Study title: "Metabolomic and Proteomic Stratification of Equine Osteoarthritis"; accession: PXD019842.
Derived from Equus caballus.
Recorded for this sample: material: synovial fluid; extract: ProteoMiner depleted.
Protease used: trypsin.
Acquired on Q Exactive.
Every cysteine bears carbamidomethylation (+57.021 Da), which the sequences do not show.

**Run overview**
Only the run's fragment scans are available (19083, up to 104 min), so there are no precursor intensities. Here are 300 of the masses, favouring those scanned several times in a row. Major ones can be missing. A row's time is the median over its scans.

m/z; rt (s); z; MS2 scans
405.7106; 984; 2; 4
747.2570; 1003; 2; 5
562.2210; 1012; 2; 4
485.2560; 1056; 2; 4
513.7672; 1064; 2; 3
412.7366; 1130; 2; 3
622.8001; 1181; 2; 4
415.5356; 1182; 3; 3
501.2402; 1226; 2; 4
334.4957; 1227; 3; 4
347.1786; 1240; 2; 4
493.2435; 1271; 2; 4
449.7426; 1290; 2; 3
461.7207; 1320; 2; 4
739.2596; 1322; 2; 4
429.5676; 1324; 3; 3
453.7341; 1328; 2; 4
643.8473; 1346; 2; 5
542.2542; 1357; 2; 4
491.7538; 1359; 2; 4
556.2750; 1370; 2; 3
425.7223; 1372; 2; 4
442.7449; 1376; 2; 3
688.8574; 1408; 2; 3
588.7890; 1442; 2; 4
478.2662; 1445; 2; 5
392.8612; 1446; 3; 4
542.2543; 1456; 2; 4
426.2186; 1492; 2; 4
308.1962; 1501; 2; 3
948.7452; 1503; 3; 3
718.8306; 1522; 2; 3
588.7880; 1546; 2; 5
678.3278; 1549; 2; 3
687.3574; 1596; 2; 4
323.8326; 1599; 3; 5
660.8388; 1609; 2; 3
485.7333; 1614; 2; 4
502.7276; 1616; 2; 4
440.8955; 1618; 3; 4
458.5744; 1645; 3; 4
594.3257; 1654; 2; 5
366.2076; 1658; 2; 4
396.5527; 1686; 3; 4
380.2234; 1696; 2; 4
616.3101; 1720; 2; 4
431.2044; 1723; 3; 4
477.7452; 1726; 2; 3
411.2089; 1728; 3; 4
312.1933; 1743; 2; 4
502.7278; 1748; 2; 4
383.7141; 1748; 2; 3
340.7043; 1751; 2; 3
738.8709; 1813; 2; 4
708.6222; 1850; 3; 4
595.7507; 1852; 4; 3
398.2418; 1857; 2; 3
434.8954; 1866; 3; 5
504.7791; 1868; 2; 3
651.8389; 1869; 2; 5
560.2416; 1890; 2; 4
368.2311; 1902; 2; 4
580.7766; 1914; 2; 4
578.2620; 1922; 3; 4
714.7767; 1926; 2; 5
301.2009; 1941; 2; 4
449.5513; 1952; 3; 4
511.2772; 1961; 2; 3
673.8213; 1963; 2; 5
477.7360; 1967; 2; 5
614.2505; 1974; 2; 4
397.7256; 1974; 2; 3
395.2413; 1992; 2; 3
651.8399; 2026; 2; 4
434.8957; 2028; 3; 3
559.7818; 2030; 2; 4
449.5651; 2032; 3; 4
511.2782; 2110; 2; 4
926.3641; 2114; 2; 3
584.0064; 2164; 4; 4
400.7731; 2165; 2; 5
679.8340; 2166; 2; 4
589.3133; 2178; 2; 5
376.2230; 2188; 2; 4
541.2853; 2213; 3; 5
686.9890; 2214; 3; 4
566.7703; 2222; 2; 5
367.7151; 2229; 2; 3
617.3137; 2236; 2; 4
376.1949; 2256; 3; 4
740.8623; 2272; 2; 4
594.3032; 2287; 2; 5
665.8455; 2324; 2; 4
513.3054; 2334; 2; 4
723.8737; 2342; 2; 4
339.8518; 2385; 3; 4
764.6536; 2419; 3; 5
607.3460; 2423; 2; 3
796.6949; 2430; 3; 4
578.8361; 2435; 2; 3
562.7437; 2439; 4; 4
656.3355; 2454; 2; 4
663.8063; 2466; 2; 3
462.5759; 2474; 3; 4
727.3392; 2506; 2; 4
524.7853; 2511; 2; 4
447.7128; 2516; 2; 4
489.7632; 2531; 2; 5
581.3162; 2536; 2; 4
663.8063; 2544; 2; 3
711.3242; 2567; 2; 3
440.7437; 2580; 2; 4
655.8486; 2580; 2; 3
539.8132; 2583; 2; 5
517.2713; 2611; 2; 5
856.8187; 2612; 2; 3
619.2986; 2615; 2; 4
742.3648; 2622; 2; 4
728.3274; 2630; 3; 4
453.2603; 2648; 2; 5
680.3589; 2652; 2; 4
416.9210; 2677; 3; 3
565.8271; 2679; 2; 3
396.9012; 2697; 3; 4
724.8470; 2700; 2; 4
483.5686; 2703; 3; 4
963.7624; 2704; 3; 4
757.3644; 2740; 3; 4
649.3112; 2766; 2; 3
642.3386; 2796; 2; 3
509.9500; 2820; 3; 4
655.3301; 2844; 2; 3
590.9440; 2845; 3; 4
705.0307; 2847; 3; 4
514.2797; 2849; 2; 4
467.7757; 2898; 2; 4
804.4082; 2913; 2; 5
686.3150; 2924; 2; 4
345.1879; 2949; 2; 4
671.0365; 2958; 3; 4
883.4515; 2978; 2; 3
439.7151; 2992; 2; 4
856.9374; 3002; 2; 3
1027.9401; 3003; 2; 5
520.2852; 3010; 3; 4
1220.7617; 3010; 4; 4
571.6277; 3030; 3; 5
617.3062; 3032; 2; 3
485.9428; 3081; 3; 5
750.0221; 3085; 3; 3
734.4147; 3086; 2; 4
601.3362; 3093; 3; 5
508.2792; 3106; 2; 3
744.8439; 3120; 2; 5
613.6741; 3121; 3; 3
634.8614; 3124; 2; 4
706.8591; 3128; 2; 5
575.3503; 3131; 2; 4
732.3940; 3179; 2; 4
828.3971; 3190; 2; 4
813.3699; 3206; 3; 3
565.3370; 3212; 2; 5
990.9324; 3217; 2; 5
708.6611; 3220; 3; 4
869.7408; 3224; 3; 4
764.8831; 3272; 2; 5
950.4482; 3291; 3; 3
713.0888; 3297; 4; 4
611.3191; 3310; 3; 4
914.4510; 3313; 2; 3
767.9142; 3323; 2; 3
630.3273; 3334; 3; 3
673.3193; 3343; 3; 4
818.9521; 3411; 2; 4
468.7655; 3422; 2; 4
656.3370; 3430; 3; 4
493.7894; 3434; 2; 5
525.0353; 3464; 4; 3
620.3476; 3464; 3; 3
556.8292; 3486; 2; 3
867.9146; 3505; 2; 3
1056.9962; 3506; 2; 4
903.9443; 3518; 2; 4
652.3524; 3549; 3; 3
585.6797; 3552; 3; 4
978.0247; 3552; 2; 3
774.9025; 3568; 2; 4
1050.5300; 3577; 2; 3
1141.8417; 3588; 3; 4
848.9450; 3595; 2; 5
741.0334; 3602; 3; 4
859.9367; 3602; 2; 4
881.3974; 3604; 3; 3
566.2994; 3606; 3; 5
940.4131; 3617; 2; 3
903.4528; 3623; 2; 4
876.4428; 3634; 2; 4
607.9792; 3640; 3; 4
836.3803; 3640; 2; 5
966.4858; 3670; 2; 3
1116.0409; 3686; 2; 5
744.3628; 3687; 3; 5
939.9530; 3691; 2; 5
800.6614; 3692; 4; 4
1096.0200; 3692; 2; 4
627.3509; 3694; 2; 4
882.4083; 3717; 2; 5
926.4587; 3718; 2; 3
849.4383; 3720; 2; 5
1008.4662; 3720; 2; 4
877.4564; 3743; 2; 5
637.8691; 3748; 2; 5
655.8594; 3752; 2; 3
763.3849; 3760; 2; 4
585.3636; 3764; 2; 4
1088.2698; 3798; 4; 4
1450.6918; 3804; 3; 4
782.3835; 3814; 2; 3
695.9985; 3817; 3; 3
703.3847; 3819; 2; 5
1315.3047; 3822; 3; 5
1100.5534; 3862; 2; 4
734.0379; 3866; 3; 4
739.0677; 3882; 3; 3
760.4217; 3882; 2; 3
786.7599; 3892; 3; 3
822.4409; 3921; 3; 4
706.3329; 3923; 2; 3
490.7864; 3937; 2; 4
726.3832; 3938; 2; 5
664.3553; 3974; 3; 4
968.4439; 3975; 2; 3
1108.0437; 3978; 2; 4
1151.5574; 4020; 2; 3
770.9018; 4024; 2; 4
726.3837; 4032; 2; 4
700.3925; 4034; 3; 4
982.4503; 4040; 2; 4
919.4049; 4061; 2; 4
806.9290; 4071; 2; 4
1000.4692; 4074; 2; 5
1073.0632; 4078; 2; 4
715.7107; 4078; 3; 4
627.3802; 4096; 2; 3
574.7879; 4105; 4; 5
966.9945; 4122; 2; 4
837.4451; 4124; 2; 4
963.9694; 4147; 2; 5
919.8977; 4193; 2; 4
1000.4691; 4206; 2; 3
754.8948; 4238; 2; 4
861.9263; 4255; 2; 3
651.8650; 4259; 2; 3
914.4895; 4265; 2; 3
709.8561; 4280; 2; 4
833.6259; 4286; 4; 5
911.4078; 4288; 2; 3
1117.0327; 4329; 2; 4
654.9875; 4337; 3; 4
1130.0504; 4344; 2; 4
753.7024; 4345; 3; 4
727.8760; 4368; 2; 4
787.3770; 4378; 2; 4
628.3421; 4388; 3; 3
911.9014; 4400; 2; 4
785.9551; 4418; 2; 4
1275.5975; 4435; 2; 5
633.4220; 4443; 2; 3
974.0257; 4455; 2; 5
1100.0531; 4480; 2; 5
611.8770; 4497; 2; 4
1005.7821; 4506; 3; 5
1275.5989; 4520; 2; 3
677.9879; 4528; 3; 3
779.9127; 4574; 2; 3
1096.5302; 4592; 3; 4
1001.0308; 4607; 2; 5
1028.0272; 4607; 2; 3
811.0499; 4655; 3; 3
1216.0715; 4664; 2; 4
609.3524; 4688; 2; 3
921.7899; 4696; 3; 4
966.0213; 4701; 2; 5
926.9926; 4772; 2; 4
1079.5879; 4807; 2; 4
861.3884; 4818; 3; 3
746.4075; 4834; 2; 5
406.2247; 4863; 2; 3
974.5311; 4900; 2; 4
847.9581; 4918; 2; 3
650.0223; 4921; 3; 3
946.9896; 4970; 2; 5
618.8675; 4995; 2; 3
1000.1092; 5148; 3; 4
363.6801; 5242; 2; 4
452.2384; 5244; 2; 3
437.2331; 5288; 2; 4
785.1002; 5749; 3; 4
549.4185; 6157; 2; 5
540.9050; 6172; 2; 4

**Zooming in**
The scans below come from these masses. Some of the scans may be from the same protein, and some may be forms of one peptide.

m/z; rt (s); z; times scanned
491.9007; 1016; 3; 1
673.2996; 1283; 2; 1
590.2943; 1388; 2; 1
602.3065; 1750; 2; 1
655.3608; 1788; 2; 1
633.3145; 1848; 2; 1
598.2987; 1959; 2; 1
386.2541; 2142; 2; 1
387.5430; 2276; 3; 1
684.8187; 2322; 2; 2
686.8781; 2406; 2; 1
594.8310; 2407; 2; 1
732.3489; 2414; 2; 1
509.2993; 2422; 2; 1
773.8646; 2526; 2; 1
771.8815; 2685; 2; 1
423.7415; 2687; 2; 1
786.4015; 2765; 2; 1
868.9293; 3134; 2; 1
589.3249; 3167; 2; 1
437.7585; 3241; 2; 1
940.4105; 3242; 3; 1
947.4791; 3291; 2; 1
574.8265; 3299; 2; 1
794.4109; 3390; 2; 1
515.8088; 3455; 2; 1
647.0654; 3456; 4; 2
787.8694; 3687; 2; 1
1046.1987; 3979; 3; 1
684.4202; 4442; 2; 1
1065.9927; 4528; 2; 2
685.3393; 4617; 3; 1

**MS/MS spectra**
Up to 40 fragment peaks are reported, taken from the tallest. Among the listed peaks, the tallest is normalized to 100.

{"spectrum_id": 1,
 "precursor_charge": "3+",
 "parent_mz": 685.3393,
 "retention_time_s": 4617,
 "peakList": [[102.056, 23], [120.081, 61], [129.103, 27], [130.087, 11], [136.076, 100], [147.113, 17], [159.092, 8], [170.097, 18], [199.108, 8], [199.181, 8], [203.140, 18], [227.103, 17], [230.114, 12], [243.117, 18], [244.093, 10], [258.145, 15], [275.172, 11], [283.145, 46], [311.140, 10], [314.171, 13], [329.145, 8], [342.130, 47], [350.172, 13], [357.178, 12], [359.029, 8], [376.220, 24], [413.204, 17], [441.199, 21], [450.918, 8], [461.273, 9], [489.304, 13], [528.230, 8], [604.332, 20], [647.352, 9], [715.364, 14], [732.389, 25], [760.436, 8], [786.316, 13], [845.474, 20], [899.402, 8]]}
Putative peptide: FYPEDVSEELIQDITQK, very strong, 99%
Protein: Ezrin (EZR, F7BPT4)
Peak annotations: 147.113 = y1, 275.172 = y2, 376.220 = y3, 489.304 = y4, 604.332 = y5, 732.389 = y6, 845.474 = y7, 311.140 = b2, 129.103 = y1-H2O, 130.087 = y1-NH3, 258.145 = y2-NH3, 715.364 = y6-NH3, 283.145 = a2, 199.108 = internal-PE-CO, 227.103 = internal-PE, 230.114 = internal-TQ, 244.093 = internal-QD, 342.130 = internal-PED, 357.178 = internal-IQD, 441.199 = internal-PEDV, 528.230 = internal-PEDVS, 102.056 = Imm-E, 120.081 = Imm-F, 136.076 = Imm-Y

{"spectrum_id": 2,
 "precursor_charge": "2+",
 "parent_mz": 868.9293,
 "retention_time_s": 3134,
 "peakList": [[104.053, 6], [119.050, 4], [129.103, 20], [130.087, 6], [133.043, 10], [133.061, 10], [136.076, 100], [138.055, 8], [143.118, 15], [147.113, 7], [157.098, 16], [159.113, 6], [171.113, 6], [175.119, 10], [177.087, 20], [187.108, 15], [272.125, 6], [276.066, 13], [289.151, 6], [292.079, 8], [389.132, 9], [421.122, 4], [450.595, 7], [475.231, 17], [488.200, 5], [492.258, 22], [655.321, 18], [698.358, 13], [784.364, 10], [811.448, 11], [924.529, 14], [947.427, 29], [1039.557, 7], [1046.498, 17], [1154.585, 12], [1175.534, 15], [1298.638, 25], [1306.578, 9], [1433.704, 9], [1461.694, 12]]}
Putative peptide: GIAGRQDILDDSGYVSA, very strong, 99%
Protein: Tubulin polymerization-promoting protein family member 3 (TPPP3, A0A9L0T629)
Peak annotations: 177.087 = y2, 171.113 = b2, 698.358 = b7, 811.448 = b8, 924.529 = b9, 1039.557 = b10, 1154.585 = b11, 1298.638 = b13, 1461.694 = b14, 143.118 = a2, 1433.704 = a14, 159.113 = internal-VS-CO, 187.108 = internal-VS, 136.076 = Imm-Y

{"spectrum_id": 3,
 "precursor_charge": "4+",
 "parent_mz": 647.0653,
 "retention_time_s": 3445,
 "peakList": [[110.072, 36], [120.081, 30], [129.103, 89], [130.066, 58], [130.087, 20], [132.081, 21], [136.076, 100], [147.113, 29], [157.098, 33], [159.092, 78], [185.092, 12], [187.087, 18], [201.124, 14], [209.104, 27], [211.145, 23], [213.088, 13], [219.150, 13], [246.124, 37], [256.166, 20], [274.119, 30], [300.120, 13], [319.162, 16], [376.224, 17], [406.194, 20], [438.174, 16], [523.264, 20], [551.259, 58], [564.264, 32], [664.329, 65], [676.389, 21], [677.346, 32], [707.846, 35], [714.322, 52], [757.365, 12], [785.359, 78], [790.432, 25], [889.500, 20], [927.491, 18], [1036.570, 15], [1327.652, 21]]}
Putative peptide: AHDGGIYAISWSPDSTHLLSASGDK, very strong, 99%
Protein: WD repeat-containing protein 1 (WDR1, F6Z8W0)
Peak annotations: 147.113 = y1, 319.162 = y3, 406.194 = y4, 564.264 = y6, 677.346 = y7, 790.432 = y8, 927.491 = y9, 1327.652 = y13, 664.329 = y13++, 707.846 = y14++, 209.104 = b2, 438.174 = b5, 551.259 = b6, 714.322 = b7, 785.359 = b8, 129.103 = y1-H2O, 130.087 = y1-NH3, 274.119 = y6-NH3++, 523.264 = a6, 757.365 = a8, 185.092 = internal-SP, 201.124 = internal-IS, 213.088 = internal-PD, 300.120 = internal-SPD, 110.072 = Imm-H, 136.076 = Imm-Y, 159.092 = Imm-W
Probably mixed in: GVVFNVTTVDLK, 2+, precursor 646.37. Ions: 157.098 = b2, 256.166 = b3, 676.389 = y6, 889.500 = y8, 1036.570 = y9

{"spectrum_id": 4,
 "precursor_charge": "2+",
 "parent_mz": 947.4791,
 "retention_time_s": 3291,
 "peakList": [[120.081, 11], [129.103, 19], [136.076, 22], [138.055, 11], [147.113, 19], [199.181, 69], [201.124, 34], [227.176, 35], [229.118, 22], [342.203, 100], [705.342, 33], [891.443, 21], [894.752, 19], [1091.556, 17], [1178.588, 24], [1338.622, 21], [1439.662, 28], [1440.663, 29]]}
Putative peptide: LLDITCSSLSVTQEEAK, very strong, 99%
Protein: COMM domain containing 9 (COMMD9, F7BUZ5)
Peak annotations: 147.113 = y1, 705.342 = y6, 891.443 = y8, 1091.556 = y10, 1178.588 = y11, 1338.622 = y12, 1439.662 = y13, 227.176 = b2, 342.203 = b3, 129.103 = y1-H2O, 201.124 = y2-NH3, 199.181 = a2, 229.118 = internal-LD, 1440.663 = y13 13C

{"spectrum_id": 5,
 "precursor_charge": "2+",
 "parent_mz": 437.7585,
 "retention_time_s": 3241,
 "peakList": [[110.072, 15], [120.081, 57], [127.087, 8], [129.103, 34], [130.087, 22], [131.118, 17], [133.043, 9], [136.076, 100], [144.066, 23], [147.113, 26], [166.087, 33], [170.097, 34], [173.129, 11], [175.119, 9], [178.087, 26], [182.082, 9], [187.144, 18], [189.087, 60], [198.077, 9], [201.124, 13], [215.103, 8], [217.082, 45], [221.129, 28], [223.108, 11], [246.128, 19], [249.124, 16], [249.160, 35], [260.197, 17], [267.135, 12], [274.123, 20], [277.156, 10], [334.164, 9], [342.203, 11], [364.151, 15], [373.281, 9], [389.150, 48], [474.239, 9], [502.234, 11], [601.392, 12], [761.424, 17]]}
Putative peptide: ICLDILK, strong, 85%
Protein: Ubiquitin conjugating enzyme E2 N (LOC102150222, F6ZNY8)
Peak annotations: 147.113 = y1, 260.197 = y2, 373.281 = y3, 601.392 = y5, 761.424 = y6, 274.123 = b2, 502.234 = b4, 129.103 = y1-H2O, 130.087 = y1-NH3, 246.128 = a2, 474.239 = a4, 133.043 = Imm-C(cam)

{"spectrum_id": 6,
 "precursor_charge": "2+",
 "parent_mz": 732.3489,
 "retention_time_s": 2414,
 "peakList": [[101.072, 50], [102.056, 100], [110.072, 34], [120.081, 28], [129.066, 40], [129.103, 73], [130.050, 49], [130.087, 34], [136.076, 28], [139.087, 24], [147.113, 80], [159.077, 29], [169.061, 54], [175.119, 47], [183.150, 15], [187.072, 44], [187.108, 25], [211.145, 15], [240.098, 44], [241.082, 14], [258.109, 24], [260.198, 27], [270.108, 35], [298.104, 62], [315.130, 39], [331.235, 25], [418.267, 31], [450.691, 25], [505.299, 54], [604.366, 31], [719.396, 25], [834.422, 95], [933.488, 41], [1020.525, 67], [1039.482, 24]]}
Putative peptide: EGEQSVDDVSSALK, very strong, 99%
Protein: Arf-GAP with Rho-GAP domain, ANK repeat and PH domain-containing protein 1 (ARAP1, A0A3Q2HRV6)
Peak annotations: 147.113 = y1, 260.198 = y2, 331.235 = y3, 418.267 = y4, 505.299 = y5, 604.366 = y6, 719.396 = y7, 834.422 = y8, 933.488 = y9, 1020.525 = y10, 187.072 = b2, 129.103 = y1-H2O, 130.087 = y1-NH3, 169.061 = b2-H2O, 298.104 = b3-H2O, 102.056 = a1, 159.077 = a2, 187.108 = internal-SV, 240.098 = internal-EQ-H2O, 258.109 = internal-EQ, 315.130 = internal-GEQ, 101.072 = Imm-Q

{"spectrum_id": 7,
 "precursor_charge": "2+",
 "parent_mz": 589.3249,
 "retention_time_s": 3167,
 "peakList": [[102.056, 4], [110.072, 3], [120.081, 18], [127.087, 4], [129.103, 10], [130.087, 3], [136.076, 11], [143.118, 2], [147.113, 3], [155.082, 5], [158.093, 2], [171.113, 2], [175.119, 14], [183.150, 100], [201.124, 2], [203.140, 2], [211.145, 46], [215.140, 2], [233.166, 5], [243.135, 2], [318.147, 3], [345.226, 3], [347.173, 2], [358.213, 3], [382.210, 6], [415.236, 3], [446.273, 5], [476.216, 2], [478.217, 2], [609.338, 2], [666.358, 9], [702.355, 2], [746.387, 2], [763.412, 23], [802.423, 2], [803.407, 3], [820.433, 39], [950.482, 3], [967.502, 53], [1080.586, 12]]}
Putative peptide: PLFGPGYTGIR, very strong, 99%
Protein: Ubiquitin carboxyl-terminal hydrolase (USP5, A0A9L0TP77)
Peak annotations: 175.119 = y1, 345.226 = y3, 446.273 = y4, 609.338 = y5, 666.358 = y6, 763.412 = y7, 382.210 = y7++, 820.433 = y8, 967.502 = y9, 1080.586 = y10, 211.145 = b2, 358.213 = b3, 415.236 = b4, 158.093 = y1-NH3, 746.387 = y7-NH3, 802.423 = y8-H2O, 803.407 = y8-NH3, 950.482 = y9-NH3, 183.150 = a2, 127.087 = internal-GP-CO, 143.118 = internal-GI-CO, 155.082 = internal-GP, 171.113 = internal-GI, 318.147 = internal-PGY, 476.216 = internal-PGYTG, 120.081 = Imm-F, 136.076 = Imm-Y

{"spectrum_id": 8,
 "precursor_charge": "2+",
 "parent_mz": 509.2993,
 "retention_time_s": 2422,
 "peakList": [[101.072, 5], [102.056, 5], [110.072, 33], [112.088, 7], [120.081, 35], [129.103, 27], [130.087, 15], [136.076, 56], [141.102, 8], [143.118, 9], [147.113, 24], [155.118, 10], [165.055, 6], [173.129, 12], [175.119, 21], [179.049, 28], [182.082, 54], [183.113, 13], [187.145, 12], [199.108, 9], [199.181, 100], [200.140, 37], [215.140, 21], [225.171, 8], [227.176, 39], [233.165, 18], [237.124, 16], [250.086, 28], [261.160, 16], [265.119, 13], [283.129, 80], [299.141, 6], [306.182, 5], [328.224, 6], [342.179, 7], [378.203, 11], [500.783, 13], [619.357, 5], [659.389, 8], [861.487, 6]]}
Putative peptide: RIEIFPSR, moderate, 75%
Protein: V-type proton ATPase subunit D (ATP6V1D, F6SBI2), if the peptide is right
Peak annotations: 175.119 = y1, 619.357 = y5, 861.487 = y7, 659.389 = b5, 342.179 = y3-NH3, 500.783 = prec-NH3++, 102.056 = Imm-E, 112.088 = Imm-R-NH3, 120.081 = Imm-F

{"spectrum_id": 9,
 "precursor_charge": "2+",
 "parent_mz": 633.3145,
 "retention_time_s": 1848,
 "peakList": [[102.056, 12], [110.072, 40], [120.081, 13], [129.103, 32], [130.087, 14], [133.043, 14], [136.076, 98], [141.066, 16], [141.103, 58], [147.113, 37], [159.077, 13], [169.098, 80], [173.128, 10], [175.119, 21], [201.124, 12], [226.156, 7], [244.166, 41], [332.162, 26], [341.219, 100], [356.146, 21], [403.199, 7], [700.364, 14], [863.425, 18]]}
Putative peptide: PAYAYGSAGSPPK, very strong, 99%
Protein: peptidylprolyl isomerase (FKBP4, A0A3Q2HX27)
Peak annotations: 147.113 = y1, 244.166 = y2, 341.219 = y3, 700.364 = y8, 863.425 = y9, 169.098 = b2, 332.162 = b3, 403.199 = b4, 129.103 = y1-H2O, 130.087 = y1-NH3, 226.156 = y2-H2O, 141.103 = a2, 141.066 = internal-SA-H2O, 159.077 = internal-SA, 136.076 = Imm-Y

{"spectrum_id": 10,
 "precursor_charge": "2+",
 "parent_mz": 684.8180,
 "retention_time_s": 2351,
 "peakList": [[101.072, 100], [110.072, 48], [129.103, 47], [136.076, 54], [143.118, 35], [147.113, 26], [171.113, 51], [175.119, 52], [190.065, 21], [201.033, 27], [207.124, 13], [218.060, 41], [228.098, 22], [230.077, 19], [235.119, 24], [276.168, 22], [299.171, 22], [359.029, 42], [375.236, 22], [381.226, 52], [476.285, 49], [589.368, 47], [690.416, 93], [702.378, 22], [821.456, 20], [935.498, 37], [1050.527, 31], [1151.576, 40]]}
Putative peptide: GCTDNMTLTVTR, very strong, 99%
Protein: PDZ and LIM domain 1 (PDLIM1, A0A9L0S3Z5)
Peak annotations: 175.119 = y1, 276.168 = y2, 375.236 = y3, 476.285 = y4, 589.368 = y5, 690.416 = y6, 821.456 = y7, 935.498 = y8, 1050.527 = y9, 1151.576 = y10, 218.060 = b2, 190.065 = a2, 230.077 = internal-DN

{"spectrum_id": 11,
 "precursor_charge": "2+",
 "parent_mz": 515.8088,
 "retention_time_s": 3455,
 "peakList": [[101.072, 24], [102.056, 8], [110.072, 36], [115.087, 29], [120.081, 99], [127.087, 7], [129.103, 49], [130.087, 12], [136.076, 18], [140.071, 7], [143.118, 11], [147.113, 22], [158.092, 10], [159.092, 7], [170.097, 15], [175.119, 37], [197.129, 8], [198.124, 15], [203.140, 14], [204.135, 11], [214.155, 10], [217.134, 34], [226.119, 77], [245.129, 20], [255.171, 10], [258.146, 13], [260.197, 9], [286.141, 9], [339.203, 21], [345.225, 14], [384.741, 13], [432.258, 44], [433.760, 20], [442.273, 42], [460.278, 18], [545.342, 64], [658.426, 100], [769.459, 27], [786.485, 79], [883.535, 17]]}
Putative peptide: FPQLLSGIR, very strong, 99%
Protein: adenosylhomocysteinase (LOC100069299, A0A3Q2HUY8)
Peak annotations: 175.119 = y1, 345.225 = y3, 432.258 = y4, 545.342 = y5, 658.426 = y6, 786.485 = y7, 883.535 = y8, 442.273 = y8++, 245.129 = b2, 158.092 = y1-NH3, 769.459 = y7-NH3, 384.741 = y7-H2O++, 433.760 = y8-NH3++, 217.134 = a2, 198.124 = internal-PQ-CO, 226.119 = internal-PQ, 258.146 = internal-LSG, 339.203 = internal-PQL, 101.072 = Imm-Q, 120.081 = Imm-F

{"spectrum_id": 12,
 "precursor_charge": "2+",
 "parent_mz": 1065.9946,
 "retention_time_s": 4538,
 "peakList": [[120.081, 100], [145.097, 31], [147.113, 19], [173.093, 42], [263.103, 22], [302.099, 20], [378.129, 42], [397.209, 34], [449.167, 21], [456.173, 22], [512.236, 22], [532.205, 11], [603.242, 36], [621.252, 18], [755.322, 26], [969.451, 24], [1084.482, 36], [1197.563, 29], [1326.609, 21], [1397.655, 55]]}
Putative peptide: TAFDDAIAELDTLNEDSYK, very strong, 99%
Protein: Tyrosine 3-monooxygenase/tryptophan 5-monooxygenase activation protein gamma (YWHAG, F6ZFH9)
Peak annotations: 147.113 = y1, 397.209 = y3, 512.236 = y4, 755.322 = y6, 969.451 = y8, 1084.482 = y9, 1197.563 = y10, 1326.609 = y11, 1397.655 = y12, 173.093 = b2, 621.252 = b6, 532.205 = b5-H2O, 603.242 = b6-H2O, 145.097 = a2, 263.103 = internal-FD, 302.099 = internal-DDA, 378.129 = internal-FDD, 449.167 = internal-AFDD, 120.081 = Imm-F

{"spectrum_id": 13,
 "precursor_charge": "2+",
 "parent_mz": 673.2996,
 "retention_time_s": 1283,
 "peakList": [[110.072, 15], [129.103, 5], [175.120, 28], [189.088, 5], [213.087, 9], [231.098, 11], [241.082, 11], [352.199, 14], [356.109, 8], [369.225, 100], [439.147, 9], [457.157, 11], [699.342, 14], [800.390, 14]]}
Putative peptide: EEDTATGTGDPPR, strong, 90%
Protein: Ubiquitin carboxyl-terminal hydrolase (USP5, A0A9L0TP77)
Peak annotations: 175.120 = y1, 369.225 = y3, 699.342 = y7, 800.390 = y8, 352.199 = y3-NH3, 241.082 = b2-H2O, 356.109 = b3-H2O, 457.157 = b4-H2O, 231.098 = a2, 213.087 = internal-DP

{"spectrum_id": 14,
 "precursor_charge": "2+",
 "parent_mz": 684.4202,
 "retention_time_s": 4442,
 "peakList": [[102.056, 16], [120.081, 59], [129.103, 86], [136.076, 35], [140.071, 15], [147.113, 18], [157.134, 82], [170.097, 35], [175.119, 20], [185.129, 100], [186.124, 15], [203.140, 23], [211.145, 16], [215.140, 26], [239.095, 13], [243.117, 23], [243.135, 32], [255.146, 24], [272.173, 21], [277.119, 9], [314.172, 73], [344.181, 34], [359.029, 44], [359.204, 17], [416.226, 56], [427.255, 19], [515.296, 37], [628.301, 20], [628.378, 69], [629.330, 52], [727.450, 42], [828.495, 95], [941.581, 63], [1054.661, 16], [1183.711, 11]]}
Putative peptide: ALELLTVLVGSPR, very strong, 99%
Protein: Galactokinase 1 (GALK1, F7DHW2)
Peak annotations: 175.119 = y1, 272.173 = y2, 359.204 = y3, 416.226 = y4, 515.296 = y5, 628.378 = y6, 727.450 = y7, 828.495 = y8, 941.581 = y9, 1054.661 = y10, 1183.711 = y11, 185.129 = b2, 314.172 = b3, 427.255 = b4, 255.146 = y2-NH3, 157.134 = a2, 215.140 = internal-LT, 243.135 = internal-LE, 102.056 = Imm-E

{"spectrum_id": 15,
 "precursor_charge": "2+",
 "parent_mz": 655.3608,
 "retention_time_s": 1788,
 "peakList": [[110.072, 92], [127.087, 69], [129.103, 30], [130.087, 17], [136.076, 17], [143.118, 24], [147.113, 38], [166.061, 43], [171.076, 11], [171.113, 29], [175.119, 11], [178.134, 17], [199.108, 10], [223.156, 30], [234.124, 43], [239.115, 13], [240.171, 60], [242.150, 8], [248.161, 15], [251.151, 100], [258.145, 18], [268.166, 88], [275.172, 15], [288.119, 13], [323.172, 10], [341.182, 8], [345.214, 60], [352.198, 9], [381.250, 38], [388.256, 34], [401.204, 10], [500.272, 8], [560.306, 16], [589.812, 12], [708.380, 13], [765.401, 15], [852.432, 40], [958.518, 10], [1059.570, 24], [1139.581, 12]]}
Putative peptide: LHTDALVSQPTK, very strong, 99%
Protein: Collagen alpha-1(XIV) chain (COL14A1, A0A9L0RD15)
Peak annotations: 147.113 = y1, 248.161 = y2, 345.214 = y3, 560.306 = y5, 958.518 = y9, 1059.570 = y10, 251.151 = b2, 352.198 = b3, 129.103 = y1-H2O, 130.087 = y1-NH3, 589.812 = y11-H2O++, 223.156 = a2, 288.119 = internal-TDA, 401.204 = internal-TDAL, 110.072 = Imm-H

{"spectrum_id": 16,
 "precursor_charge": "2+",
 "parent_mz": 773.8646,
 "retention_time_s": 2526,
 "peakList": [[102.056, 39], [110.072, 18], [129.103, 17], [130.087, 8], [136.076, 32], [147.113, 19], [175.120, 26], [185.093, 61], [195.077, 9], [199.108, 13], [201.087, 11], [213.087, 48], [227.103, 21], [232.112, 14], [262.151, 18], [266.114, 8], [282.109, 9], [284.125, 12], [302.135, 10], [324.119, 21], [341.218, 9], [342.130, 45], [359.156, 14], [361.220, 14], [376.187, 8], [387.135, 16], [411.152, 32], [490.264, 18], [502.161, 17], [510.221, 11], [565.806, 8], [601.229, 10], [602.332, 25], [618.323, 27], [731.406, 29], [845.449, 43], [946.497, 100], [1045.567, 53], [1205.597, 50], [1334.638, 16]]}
Putative peptide: DPECVTNLQEVSR, very strong, 99%
Protein: Carboxypeptidase (CTSA, F6QJ78)
Peak annotations: 175.120 = y1, 262.151 = y2, 361.220 = y3, 490.264 = y4, 618.323 = y5, 731.406 = y6, 845.449 = y7, 946.497 = y8, 1045.567 = y9, 1205.597 = y10, 1334.638 = y11, 213.087 = b2, 342.130 = b3, 502.161 = b4, 601.229 = b5, 195.077 = b2-H2O, 324.119 = b3-H2O, 185.093 = a2, 199.108 = internal-PE-CO, 227.103 = internal-PE, 387.135 = internal-PEC, 102.056 = Imm-E

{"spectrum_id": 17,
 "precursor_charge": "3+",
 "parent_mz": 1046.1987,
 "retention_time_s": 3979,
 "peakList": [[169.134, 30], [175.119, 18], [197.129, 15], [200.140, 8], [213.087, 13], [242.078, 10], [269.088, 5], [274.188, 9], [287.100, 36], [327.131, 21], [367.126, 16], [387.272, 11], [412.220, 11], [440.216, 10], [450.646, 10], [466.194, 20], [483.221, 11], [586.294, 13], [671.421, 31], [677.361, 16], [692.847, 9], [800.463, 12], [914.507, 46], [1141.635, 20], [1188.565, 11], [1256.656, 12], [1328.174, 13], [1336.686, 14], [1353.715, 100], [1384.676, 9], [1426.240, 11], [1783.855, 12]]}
Putative peptide: N[Deamidated]GNPVAENFRVEEVNLPDNINEGQVLVR, moderate, 65%; alternatively NGN[Deamidated]PVAENFRVEEVNLPDNINEGQVLVR, very weak, 20%
Too few site-determining ions to place the modification firmly.
Protein: Prostaglandin reductase 2 (PTGR2, F6T1P0)
Peak annotations (best match): 175.119 = y1, 274.188 = y2, 387.272 = y3, 671.421 = y6, 800.463 = y7, 914.507 = y8, 1141.635 = y10, 1256.656 = y11, 1353.715 = y12, 677.361 = y12++, 287.100 = b3, 483.221 = b5, 1783.855 = b16, 1336.686 = y12-NH3, 269.088 = b3-H2O, 367.126 = b4-NH3, 466.194 = b5-NH3, 169.134 = internal-PV-CO, 197.129 = internal-PV, 213.087 = internal-PD, 327.131 = internal-PDN, 440.216 = internal-NLPD

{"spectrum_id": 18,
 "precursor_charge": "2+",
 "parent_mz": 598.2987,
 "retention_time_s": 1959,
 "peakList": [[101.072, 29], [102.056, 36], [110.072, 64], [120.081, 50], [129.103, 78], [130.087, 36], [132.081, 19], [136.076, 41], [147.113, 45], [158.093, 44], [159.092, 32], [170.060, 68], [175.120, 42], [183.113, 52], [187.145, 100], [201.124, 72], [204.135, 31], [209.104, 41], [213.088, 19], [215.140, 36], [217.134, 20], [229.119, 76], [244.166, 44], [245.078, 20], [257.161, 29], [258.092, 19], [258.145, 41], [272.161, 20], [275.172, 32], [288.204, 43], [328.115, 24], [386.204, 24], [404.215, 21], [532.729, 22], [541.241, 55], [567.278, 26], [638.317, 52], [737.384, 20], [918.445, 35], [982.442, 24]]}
Putative peptide: LDETVAYEQK, very strong, 99%
Protein: Rho GTPase activating protein 25 (ARHGAP25, A0A3Q2HWA8)
Peak annotations: 147.113 = y1, 275.172 = y2, 404.215 = y3, 567.278 = y4, 638.317 = y5, 737.384 = y6, 229.119 = b2, 129.103 = y1-H2O, 130.087 = y1-NH3, 257.161 = y2-H2O, 258.145 = y2-NH3, 386.204 = y3-H2O, 201.124 = a2, 272.161 = internal-TVA, 101.072 = Imm-Q, 102.056 = Imm-E, 136.076 = Imm-Y

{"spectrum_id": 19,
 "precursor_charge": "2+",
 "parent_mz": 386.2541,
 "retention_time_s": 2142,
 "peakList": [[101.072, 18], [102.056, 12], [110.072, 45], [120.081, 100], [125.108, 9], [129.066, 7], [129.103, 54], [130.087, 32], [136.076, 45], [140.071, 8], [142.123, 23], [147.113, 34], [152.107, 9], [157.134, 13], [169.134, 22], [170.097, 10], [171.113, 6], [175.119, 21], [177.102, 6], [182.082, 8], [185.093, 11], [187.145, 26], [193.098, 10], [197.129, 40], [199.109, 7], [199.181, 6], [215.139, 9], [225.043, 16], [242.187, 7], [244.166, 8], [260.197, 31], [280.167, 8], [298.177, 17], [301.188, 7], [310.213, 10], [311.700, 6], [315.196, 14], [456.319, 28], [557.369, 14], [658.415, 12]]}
Putative peptide: LTTPVLK, strong, 90%
Protein: T-complex protein 1 subunit theta (K9K236)
Peak annotations: 147.113 = y1, 260.197 = y2, 456.319 = y4, 557.369 = y5, 658.415 = y6, 215.139 = b2, 129.103 = y1-H2O, 130.087 = y1-NH3, 242.187 = y2-H2O, 197.129 = b2-H2O, 298.177 = b3-H2O, 187.145 = a2, 310.213 = internal-PVL

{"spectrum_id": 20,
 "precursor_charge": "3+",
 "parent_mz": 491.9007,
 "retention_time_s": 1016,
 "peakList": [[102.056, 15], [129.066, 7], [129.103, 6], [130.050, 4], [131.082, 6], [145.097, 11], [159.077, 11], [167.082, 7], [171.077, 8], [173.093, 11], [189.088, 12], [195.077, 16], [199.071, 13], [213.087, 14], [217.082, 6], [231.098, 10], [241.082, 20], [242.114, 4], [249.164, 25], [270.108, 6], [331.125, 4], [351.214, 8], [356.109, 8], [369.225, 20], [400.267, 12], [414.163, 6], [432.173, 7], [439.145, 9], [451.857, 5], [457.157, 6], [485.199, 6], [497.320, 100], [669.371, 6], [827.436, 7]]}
Putative peptide: EEDTATGTGDPPRK, strong, 90%
Protein: Ubiquitin carboxyl-terminal hydrolase (USP5, A0A9L0TP77)
Peak annotations: 400.267 = y3, 497.320 = y4, 249.164 = y4++, 669.371 = y6, 827.436 = y8, 129.103 = y1-H2O, 241.082 = b2-H2O, 356.109 = b3-H2O, 457.157 = b4-H2O, 102.056 = a1, 231.098 = a2, 131.082 = internal-TG-CO, 145.097 = internal-TA-CO, 159.077 = internal-TG, 173.093 = internal-TA, 189.088 = internal-DT-CO, 199.071 = internal-DT-H2O, 213.087 = internal-DP, 217.082 = internal-DT, 270.108 = internal-GDP, 331.125 = internal-GTGD, 351.214 = internal-PPR

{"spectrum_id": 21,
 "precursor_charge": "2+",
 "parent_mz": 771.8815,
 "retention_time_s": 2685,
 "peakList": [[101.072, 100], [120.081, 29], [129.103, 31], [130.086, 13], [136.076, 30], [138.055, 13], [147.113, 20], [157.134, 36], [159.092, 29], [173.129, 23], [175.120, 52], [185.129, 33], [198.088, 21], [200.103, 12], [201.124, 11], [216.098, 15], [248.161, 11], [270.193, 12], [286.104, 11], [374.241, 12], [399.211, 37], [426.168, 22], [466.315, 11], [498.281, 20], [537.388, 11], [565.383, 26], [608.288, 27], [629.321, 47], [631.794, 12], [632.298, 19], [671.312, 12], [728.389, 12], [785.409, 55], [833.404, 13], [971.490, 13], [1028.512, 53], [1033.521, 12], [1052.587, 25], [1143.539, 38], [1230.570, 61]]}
Putative peptide: unidentified
Several fragments fit a peptide of similar m/z: RIPVVTQGSNVQSLTQDDGVAK, 3+, precursor 771.41. Ions: 147.113 = y1, 270.193 = b2, 374.241 = y4, 466.315 = b4, 565.383 = b5, 833.404 = y8, 1033.521 = y10, 1052.587 = b10

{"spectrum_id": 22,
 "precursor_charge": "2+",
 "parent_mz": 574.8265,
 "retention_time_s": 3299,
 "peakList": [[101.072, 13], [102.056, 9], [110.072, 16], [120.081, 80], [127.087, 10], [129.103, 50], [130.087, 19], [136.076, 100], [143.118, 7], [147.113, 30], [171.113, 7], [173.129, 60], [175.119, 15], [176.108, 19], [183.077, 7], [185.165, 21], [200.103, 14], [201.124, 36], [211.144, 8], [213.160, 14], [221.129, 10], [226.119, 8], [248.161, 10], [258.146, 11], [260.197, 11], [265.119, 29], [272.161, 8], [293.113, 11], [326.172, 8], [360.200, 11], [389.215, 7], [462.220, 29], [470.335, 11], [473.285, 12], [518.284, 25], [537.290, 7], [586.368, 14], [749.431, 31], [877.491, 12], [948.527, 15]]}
Putative peptide: SLAQYLINAR, very strong, 99%
Protein: Poly(rC) binding protein 1 (PCBP1, A0A9L0SKS1)
Peak annotations: 175.119 = y1, 360.200 = y3, 473.285 = y4, 586.368 = y5, 749.431 = y6, 877.491 = y7, 948.527 = y8, 201.124 = b2, 272.161 = b3, 173.129 = a2, 101.072 = Imm-Q, 136.076 = Imm-Y

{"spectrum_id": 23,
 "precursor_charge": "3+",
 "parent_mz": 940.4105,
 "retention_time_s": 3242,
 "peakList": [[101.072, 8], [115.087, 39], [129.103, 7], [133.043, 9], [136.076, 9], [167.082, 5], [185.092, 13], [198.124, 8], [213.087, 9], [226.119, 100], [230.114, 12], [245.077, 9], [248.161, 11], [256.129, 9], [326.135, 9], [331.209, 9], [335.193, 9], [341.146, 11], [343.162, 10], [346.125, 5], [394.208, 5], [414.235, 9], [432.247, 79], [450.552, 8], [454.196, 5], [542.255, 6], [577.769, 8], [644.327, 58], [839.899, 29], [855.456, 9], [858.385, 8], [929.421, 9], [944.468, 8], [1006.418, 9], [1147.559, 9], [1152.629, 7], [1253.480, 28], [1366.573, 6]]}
Putative peptide: [Acetyl]-ADPQPASSGLTDEAALSCCSDPDPSTK, strong, 90%
Protein: Lactoylglutathione lyase (GLO1, A0A9L0SSM0)
Peak annotations: 248.161 = y2, 335.193 = y3, 432.247 = y4, 644.327 = y6, 1006.418 = y9, 1253.480 = y11, 1366.573 = y12, 326.135 = b3, 454.196 = b4, 129.103 = y1-H2O, 414.235 = y4-H2O, 256.129 = internal-PAS, 341.146 = internal-DPQ, 343.162 = internal-PASS, 346.125 = internal-TDE, 394.208 = internal-PQPA, 101.072 = Imm-Q, 133.043 = Imm-C(cam)

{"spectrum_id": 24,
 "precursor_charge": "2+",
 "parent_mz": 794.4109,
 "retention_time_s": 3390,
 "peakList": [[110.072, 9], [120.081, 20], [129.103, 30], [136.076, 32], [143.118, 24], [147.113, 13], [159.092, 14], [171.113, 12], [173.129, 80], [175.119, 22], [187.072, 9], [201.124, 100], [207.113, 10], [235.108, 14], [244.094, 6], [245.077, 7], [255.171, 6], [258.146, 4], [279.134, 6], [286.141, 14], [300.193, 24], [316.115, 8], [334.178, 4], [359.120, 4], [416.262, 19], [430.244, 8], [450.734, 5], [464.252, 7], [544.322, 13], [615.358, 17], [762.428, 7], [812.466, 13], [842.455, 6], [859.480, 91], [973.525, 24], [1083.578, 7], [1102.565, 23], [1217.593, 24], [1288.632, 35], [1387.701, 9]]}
Putative peptide: SLVADENPFAQGALR, very strong, 99%
Protein: Gelsolin (GSN, Q28372)
Peak annotations: 175.119 = y1, 416.262 = y4, 544.322 = y5, 615.358 = y6, 762.428 = y7, 859.480 = y8, 430.244 = y8++, 973.525 = y9, 1102.565 = y10, 1217.593 = y11, 1288.632 = y12, 1387.701 = y13, 201.124 = b2, 300.193 = b3, 842.455 = y8-NH3, 173.129 = a2, 143.118 = internal-VA-CO, 171.113 = internal-VA, 187.072 = internal-AD, 244.094 = internal-EN, 245.077 = internal-DE, 286.141 = internal-VAD, 316.115 = internal-ADE, 359.120 = internal-DEN, 120.081 = Imm-F

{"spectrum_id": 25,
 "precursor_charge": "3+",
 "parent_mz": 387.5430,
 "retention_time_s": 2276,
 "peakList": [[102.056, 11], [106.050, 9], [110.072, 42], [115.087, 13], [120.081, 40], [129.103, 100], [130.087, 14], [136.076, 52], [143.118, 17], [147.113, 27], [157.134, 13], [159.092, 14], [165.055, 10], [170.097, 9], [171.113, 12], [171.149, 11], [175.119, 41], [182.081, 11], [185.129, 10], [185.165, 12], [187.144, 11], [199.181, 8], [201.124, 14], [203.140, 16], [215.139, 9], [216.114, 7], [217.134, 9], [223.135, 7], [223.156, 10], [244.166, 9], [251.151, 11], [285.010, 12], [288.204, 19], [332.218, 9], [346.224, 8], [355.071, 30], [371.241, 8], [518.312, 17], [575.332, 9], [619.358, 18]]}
Putative peptide: unassigned

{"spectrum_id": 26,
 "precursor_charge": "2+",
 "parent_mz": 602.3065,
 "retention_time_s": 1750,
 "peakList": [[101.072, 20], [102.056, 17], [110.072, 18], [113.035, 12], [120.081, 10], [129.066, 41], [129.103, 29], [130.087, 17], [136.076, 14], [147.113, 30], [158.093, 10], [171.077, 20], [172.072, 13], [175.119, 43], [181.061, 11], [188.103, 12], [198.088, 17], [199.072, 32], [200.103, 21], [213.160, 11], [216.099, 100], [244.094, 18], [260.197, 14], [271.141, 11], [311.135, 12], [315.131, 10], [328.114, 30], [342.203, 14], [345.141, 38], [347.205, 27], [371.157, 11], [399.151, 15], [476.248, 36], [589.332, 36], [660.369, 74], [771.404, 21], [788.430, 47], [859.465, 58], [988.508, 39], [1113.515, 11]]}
Putative peptide: TNEAQAIETAR, very strong, 99%
Protein: Ubiquitin conjugating enzyme E2 N (LOC102150222, F6ZNY8)
Peak annotations: 175.119 = y1, 347.205 = y3, 476.248 = y4, 589.332 = y5, 660.369 = y6, 788.430 = y7, 859.465 = y8, 988.508 = y9, 216.099 = b2, 345.141 = b3, 158.093 = y1-NH3, 771.404 = y7-NH3, 198.088 = b2-H2O, 199.072 = b2-NH3, 328.114 = b3-NH3, 399.151 = b4-NH3, 188.103 = a2, 200.103 = internal-AQ, 244.094 = internal-NE, 271.141 = internal-AQA, 315.131 = internal-NEA, 101.072 = Imm-Q, 102.056 = Imm-E

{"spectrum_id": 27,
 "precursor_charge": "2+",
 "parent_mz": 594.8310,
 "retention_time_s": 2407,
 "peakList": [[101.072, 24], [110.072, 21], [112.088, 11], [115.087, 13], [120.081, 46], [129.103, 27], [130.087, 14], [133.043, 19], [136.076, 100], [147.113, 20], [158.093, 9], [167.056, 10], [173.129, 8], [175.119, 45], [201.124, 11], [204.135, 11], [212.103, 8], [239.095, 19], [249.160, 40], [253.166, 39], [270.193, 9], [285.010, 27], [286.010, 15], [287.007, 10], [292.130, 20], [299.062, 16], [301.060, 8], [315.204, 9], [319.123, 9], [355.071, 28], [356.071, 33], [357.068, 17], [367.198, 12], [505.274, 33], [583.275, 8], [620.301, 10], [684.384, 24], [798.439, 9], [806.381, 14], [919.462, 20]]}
Putative peptide: LRIWDTTQR, very strong, 99%
Protein: WD repeat-containing protein 1 (WDR1, F6Z8W0)
Peak annotations: 175.119 = y1, 505.274 = y4, 620.301 = y5, 806.381 = y6, 919.462 = y7, 270.193 = b2, 684.384 = b5, 158.093 = y1-NH3, 253.166 = b2-NH3, 101.072 = Imm-Q, 112.088 = Imm-R-NH3

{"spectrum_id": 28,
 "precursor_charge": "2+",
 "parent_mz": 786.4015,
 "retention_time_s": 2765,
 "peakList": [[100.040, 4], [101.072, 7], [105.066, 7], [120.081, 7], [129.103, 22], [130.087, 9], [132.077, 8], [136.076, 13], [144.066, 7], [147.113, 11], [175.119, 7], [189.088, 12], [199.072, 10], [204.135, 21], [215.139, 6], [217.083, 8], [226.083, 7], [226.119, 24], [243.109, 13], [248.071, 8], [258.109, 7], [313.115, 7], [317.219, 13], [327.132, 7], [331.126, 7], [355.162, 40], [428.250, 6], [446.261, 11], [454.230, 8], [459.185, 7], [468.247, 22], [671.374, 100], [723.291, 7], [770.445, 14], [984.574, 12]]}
Putative peptide: DTNQETLVPQEIGK, very strong, 99%
Protein: Niban apoptosis regulator 1 (NIBAN1, A0A9L0THA7)
Peak annotations: 147.113 = y1, 204.135 = y2, 317.219 = y3, 446.261 = y4, 671.374 = y6, 770.445 = y7, 984.574 = y9, 217.083 = b2, 331.126 = b3, 459.185 = b4, 129.103 = y1-H2O, 130.087 = y1-NH3, 428.250 = y4-H2O, 199.072 = b2-H2O, 313.115 = b3-H2O, 189.088 = a2, 215.139 = internal-TL, 226.119 = internal-PQ, 243.109 = internal-NQ, 258.109 = internal-QE, 355.162 = internal-PQE, 454.230 = internal-VPQE, 468.247 = internal-PQEI, 101.072 = Imm-Q

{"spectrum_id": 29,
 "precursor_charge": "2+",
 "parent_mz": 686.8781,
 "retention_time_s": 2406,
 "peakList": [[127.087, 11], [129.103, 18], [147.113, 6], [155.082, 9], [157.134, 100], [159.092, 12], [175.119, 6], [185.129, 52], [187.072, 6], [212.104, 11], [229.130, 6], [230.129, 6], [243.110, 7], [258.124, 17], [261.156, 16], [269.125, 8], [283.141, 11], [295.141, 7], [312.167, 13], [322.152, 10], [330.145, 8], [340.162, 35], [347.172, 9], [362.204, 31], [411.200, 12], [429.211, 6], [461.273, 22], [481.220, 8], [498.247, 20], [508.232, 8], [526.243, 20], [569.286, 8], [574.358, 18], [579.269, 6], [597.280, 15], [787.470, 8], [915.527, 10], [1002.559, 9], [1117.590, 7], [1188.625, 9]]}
Putative peptide: AIADSGANVIVTGGK, very strong, 99%
Protein: T-complex protein 1 subunit theta (K9K236)
Peak annotations: 147.113 = y1, 261.156 = y3, 362.204 = y4, 461.273 = y5, 574.358 = y6, 787.470 = y8, 915.527 = y10, 1002.559 = y11, 1117.590 = y12, 1188.625 = y13, 185.129 = b2, 129.103 = y1-H2O, 157.134 = a2, 187.072 = internal-AD, 243.110 = internal-GAN

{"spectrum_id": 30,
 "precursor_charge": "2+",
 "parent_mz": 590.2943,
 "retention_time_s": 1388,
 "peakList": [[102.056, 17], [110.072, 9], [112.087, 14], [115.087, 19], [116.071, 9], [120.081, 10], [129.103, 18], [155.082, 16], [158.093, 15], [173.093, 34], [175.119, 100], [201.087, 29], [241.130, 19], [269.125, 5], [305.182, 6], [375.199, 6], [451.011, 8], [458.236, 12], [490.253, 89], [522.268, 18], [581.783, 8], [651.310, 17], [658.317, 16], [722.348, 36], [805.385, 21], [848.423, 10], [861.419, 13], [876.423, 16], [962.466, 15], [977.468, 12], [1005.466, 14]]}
Putative peptide: AETRAEFAER, very strong, 99%
Protein: Tropomyosin alpha-4 chain (TPM4, P02561)
Peak annotations: 175.119 = y1, 375.199 = y3, 522.268 = y4, 651.310 = y5, 722.348 = y6, 490.253 = y8++, 201.087 = b2, 458.236 = b4, 658.317 = b6, 805.385 = b7, 876.423 = b8, 1005.466 = b9, 158.093 = y1-NH3, 861.419 = y7-NH3, 962.466 = y8-NH3, 173.093 = a2, 848.423 = a8, 977.468 = a9, 581.783 = prec-NH3++, 102.056 = Imm-E, 112.087 = Imm-R-NH3, 120.081 = Imm-F

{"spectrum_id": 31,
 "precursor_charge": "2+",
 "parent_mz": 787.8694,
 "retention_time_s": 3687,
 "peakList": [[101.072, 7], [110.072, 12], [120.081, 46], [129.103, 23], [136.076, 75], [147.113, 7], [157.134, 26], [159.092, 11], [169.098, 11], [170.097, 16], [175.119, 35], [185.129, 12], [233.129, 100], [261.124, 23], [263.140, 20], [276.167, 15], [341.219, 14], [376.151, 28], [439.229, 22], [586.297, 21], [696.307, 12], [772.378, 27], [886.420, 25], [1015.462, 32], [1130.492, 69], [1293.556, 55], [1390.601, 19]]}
Putative peptide: LAPYDENWFYTR, very strong, 99%
Protein: Small ribosomal subunit protein eS19 (RPS19, A0A3Q2I637)
Peak annotations: 175.119 = y1, 276.167 = y2, 439.229 = y3, 586.297 = y4, 772.378 = y5, 886.420 = y6, 1015.462 = y7, 1130.492 = y8, 1293.556 = y9, 1390.601 = y10, 185.129 = b2, 157.134 = a2, 169.098 = internal-AP, 233.129 = internal-PY-CO, 261.124 = internal-PY, 376.151 = internal-PYD, 120.081 = Imm-F, 136.076 = Imm-Y, 159.092 = Imm-W

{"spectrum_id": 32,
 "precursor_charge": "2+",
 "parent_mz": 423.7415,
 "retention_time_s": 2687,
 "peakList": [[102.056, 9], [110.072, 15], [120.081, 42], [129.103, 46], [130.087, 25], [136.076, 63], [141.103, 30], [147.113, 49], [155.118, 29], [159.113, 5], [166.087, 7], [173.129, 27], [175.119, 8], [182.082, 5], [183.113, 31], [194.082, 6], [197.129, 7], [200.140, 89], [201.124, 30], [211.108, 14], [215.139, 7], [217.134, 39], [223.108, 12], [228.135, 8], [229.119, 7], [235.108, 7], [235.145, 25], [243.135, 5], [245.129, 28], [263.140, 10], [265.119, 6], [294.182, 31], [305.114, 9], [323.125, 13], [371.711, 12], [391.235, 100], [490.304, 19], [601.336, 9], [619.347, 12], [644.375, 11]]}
Putative peptide: NIEVPFK, very strong, 99%
Protein: Cytoplasmic aconitate hydratase (ACO1, A0A9L0STE1)
Peak annotations: 147.113 = y1, 294.182 = y2, 391.235 = y3, 490.304 = y4, 619.347 = y5, 228.135 = b2, 129.103 = y1-H2O, 130.087 = y1-NH3, 601.336 = y5-H2O, 211.108 = b2-NH3, 200.140 = a2, 197.129 = internal-VP, 201.124 = internal-EV-CO, 215.139 = internal-IE-CO, 217.134 = internal-PF-CO, 229.119 = internal-EV, 243.135 = internal-IE, 245.129 = internal-PF, 102.056 = Imm-E, 120.081 = Imm-F

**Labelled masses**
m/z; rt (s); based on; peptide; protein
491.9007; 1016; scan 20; EEDTATGTGDPPRK; USP5
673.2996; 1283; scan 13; EEDTATGTGDPPR; USP5
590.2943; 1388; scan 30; AETRAEFAER; TPM4
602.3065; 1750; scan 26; TNEAQAIETAR; Ubiquitin conjugating enzyme E2 N (F6ZNY8)
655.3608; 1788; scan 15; LHTDALVSQPTK; COL14A1
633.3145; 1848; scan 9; PAYAYGSAGSPPK; FKBP4
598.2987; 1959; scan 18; LDETVAYEQK; ARHGAP25
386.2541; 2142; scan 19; LTTPVLK; T-complex protein 1 subunit theta (K9K236)
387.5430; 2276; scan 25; not assigned; -
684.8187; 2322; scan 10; GCTDNMTLTVTR; PDLIM1
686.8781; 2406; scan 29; AIADSGANVIVTGGK; T-complex protein 1 subunit theta (K9K236)
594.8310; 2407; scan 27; LRIWDTTQR; WDR1
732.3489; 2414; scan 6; EGEQSVDDVSSALK; ARAP1
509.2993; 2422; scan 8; RIEIFPSR (uncertain); ATP6V1D, if the peptide is right
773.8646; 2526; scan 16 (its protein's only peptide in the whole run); DPECVTNLQEVSR; CTSA (rests on one peptide)
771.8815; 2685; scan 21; not assigned; -
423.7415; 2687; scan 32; NIEVPFK; ACO1
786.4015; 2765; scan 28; DTNQETLVPQEIGK; NIBAN1
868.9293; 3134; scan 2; GIAGRQDILDDSGYVSA; TPPP3
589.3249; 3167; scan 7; PLFGPGYTGIR; USP5
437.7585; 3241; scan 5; ICLDILK; Ubiquitin conjugating enzyme E2 N (F6ZNY8)
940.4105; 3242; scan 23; [Acetyl]-ADPQPASSGLTDEAALSCCSDPDPSTK; GLO1
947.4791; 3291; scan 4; LLDITCSSLSVTQEEAK; COMMD9
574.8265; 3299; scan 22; SLAQYLINAR; PCBP1
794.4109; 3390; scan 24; SLVADENPFAQGALR; GSN
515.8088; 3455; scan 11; FPQLLSGIR; adenosylhomocysteinase (A0A3Q2HUY8)
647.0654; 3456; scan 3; AHDGGIYAISWSPDSTHLLSASGDK; WDR1
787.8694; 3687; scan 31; LAPYDENWFYTR; RPS19
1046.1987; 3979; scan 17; N[Deamidated]GNPVAENFRVEEVNLPDNINEGQVLVR (site uncertain); PTGR2
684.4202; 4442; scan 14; ALELLTVLVGSPR; GALK1
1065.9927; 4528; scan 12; TAFDDAIAELDTLNEDSYK; YWHAG
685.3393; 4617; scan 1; FYPEDVSEELIQDITQK; EZR

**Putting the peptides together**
- Scans 3 and 27: 2 peptides of WD repeat-containing protein 1 (WDR1, F6Z8W0). These scans cover residues 82-90 and 232-256 of its 606 residues.
- Scans 5 and 26: 2 peptides of Ubiquitin conjugating enzyme E2 N (LOC102150222, F6ZNY8). These scans cover residues 86-92 and 131-141 of its 152 residues.
- Scans 7, 13 and 20: 3 peptides of Ubiquitin carboxyl-terminal hydrolase (USP5, A0A9L0TP77). These scans cover residues 72-85 and 310-320 of its 826 residues.
- Scans 19 and 29: 2 peptides of T-complex protein 1 subunit theta (K9K236). These scans cover residues 282-296 and 336-342 of its 548 residues.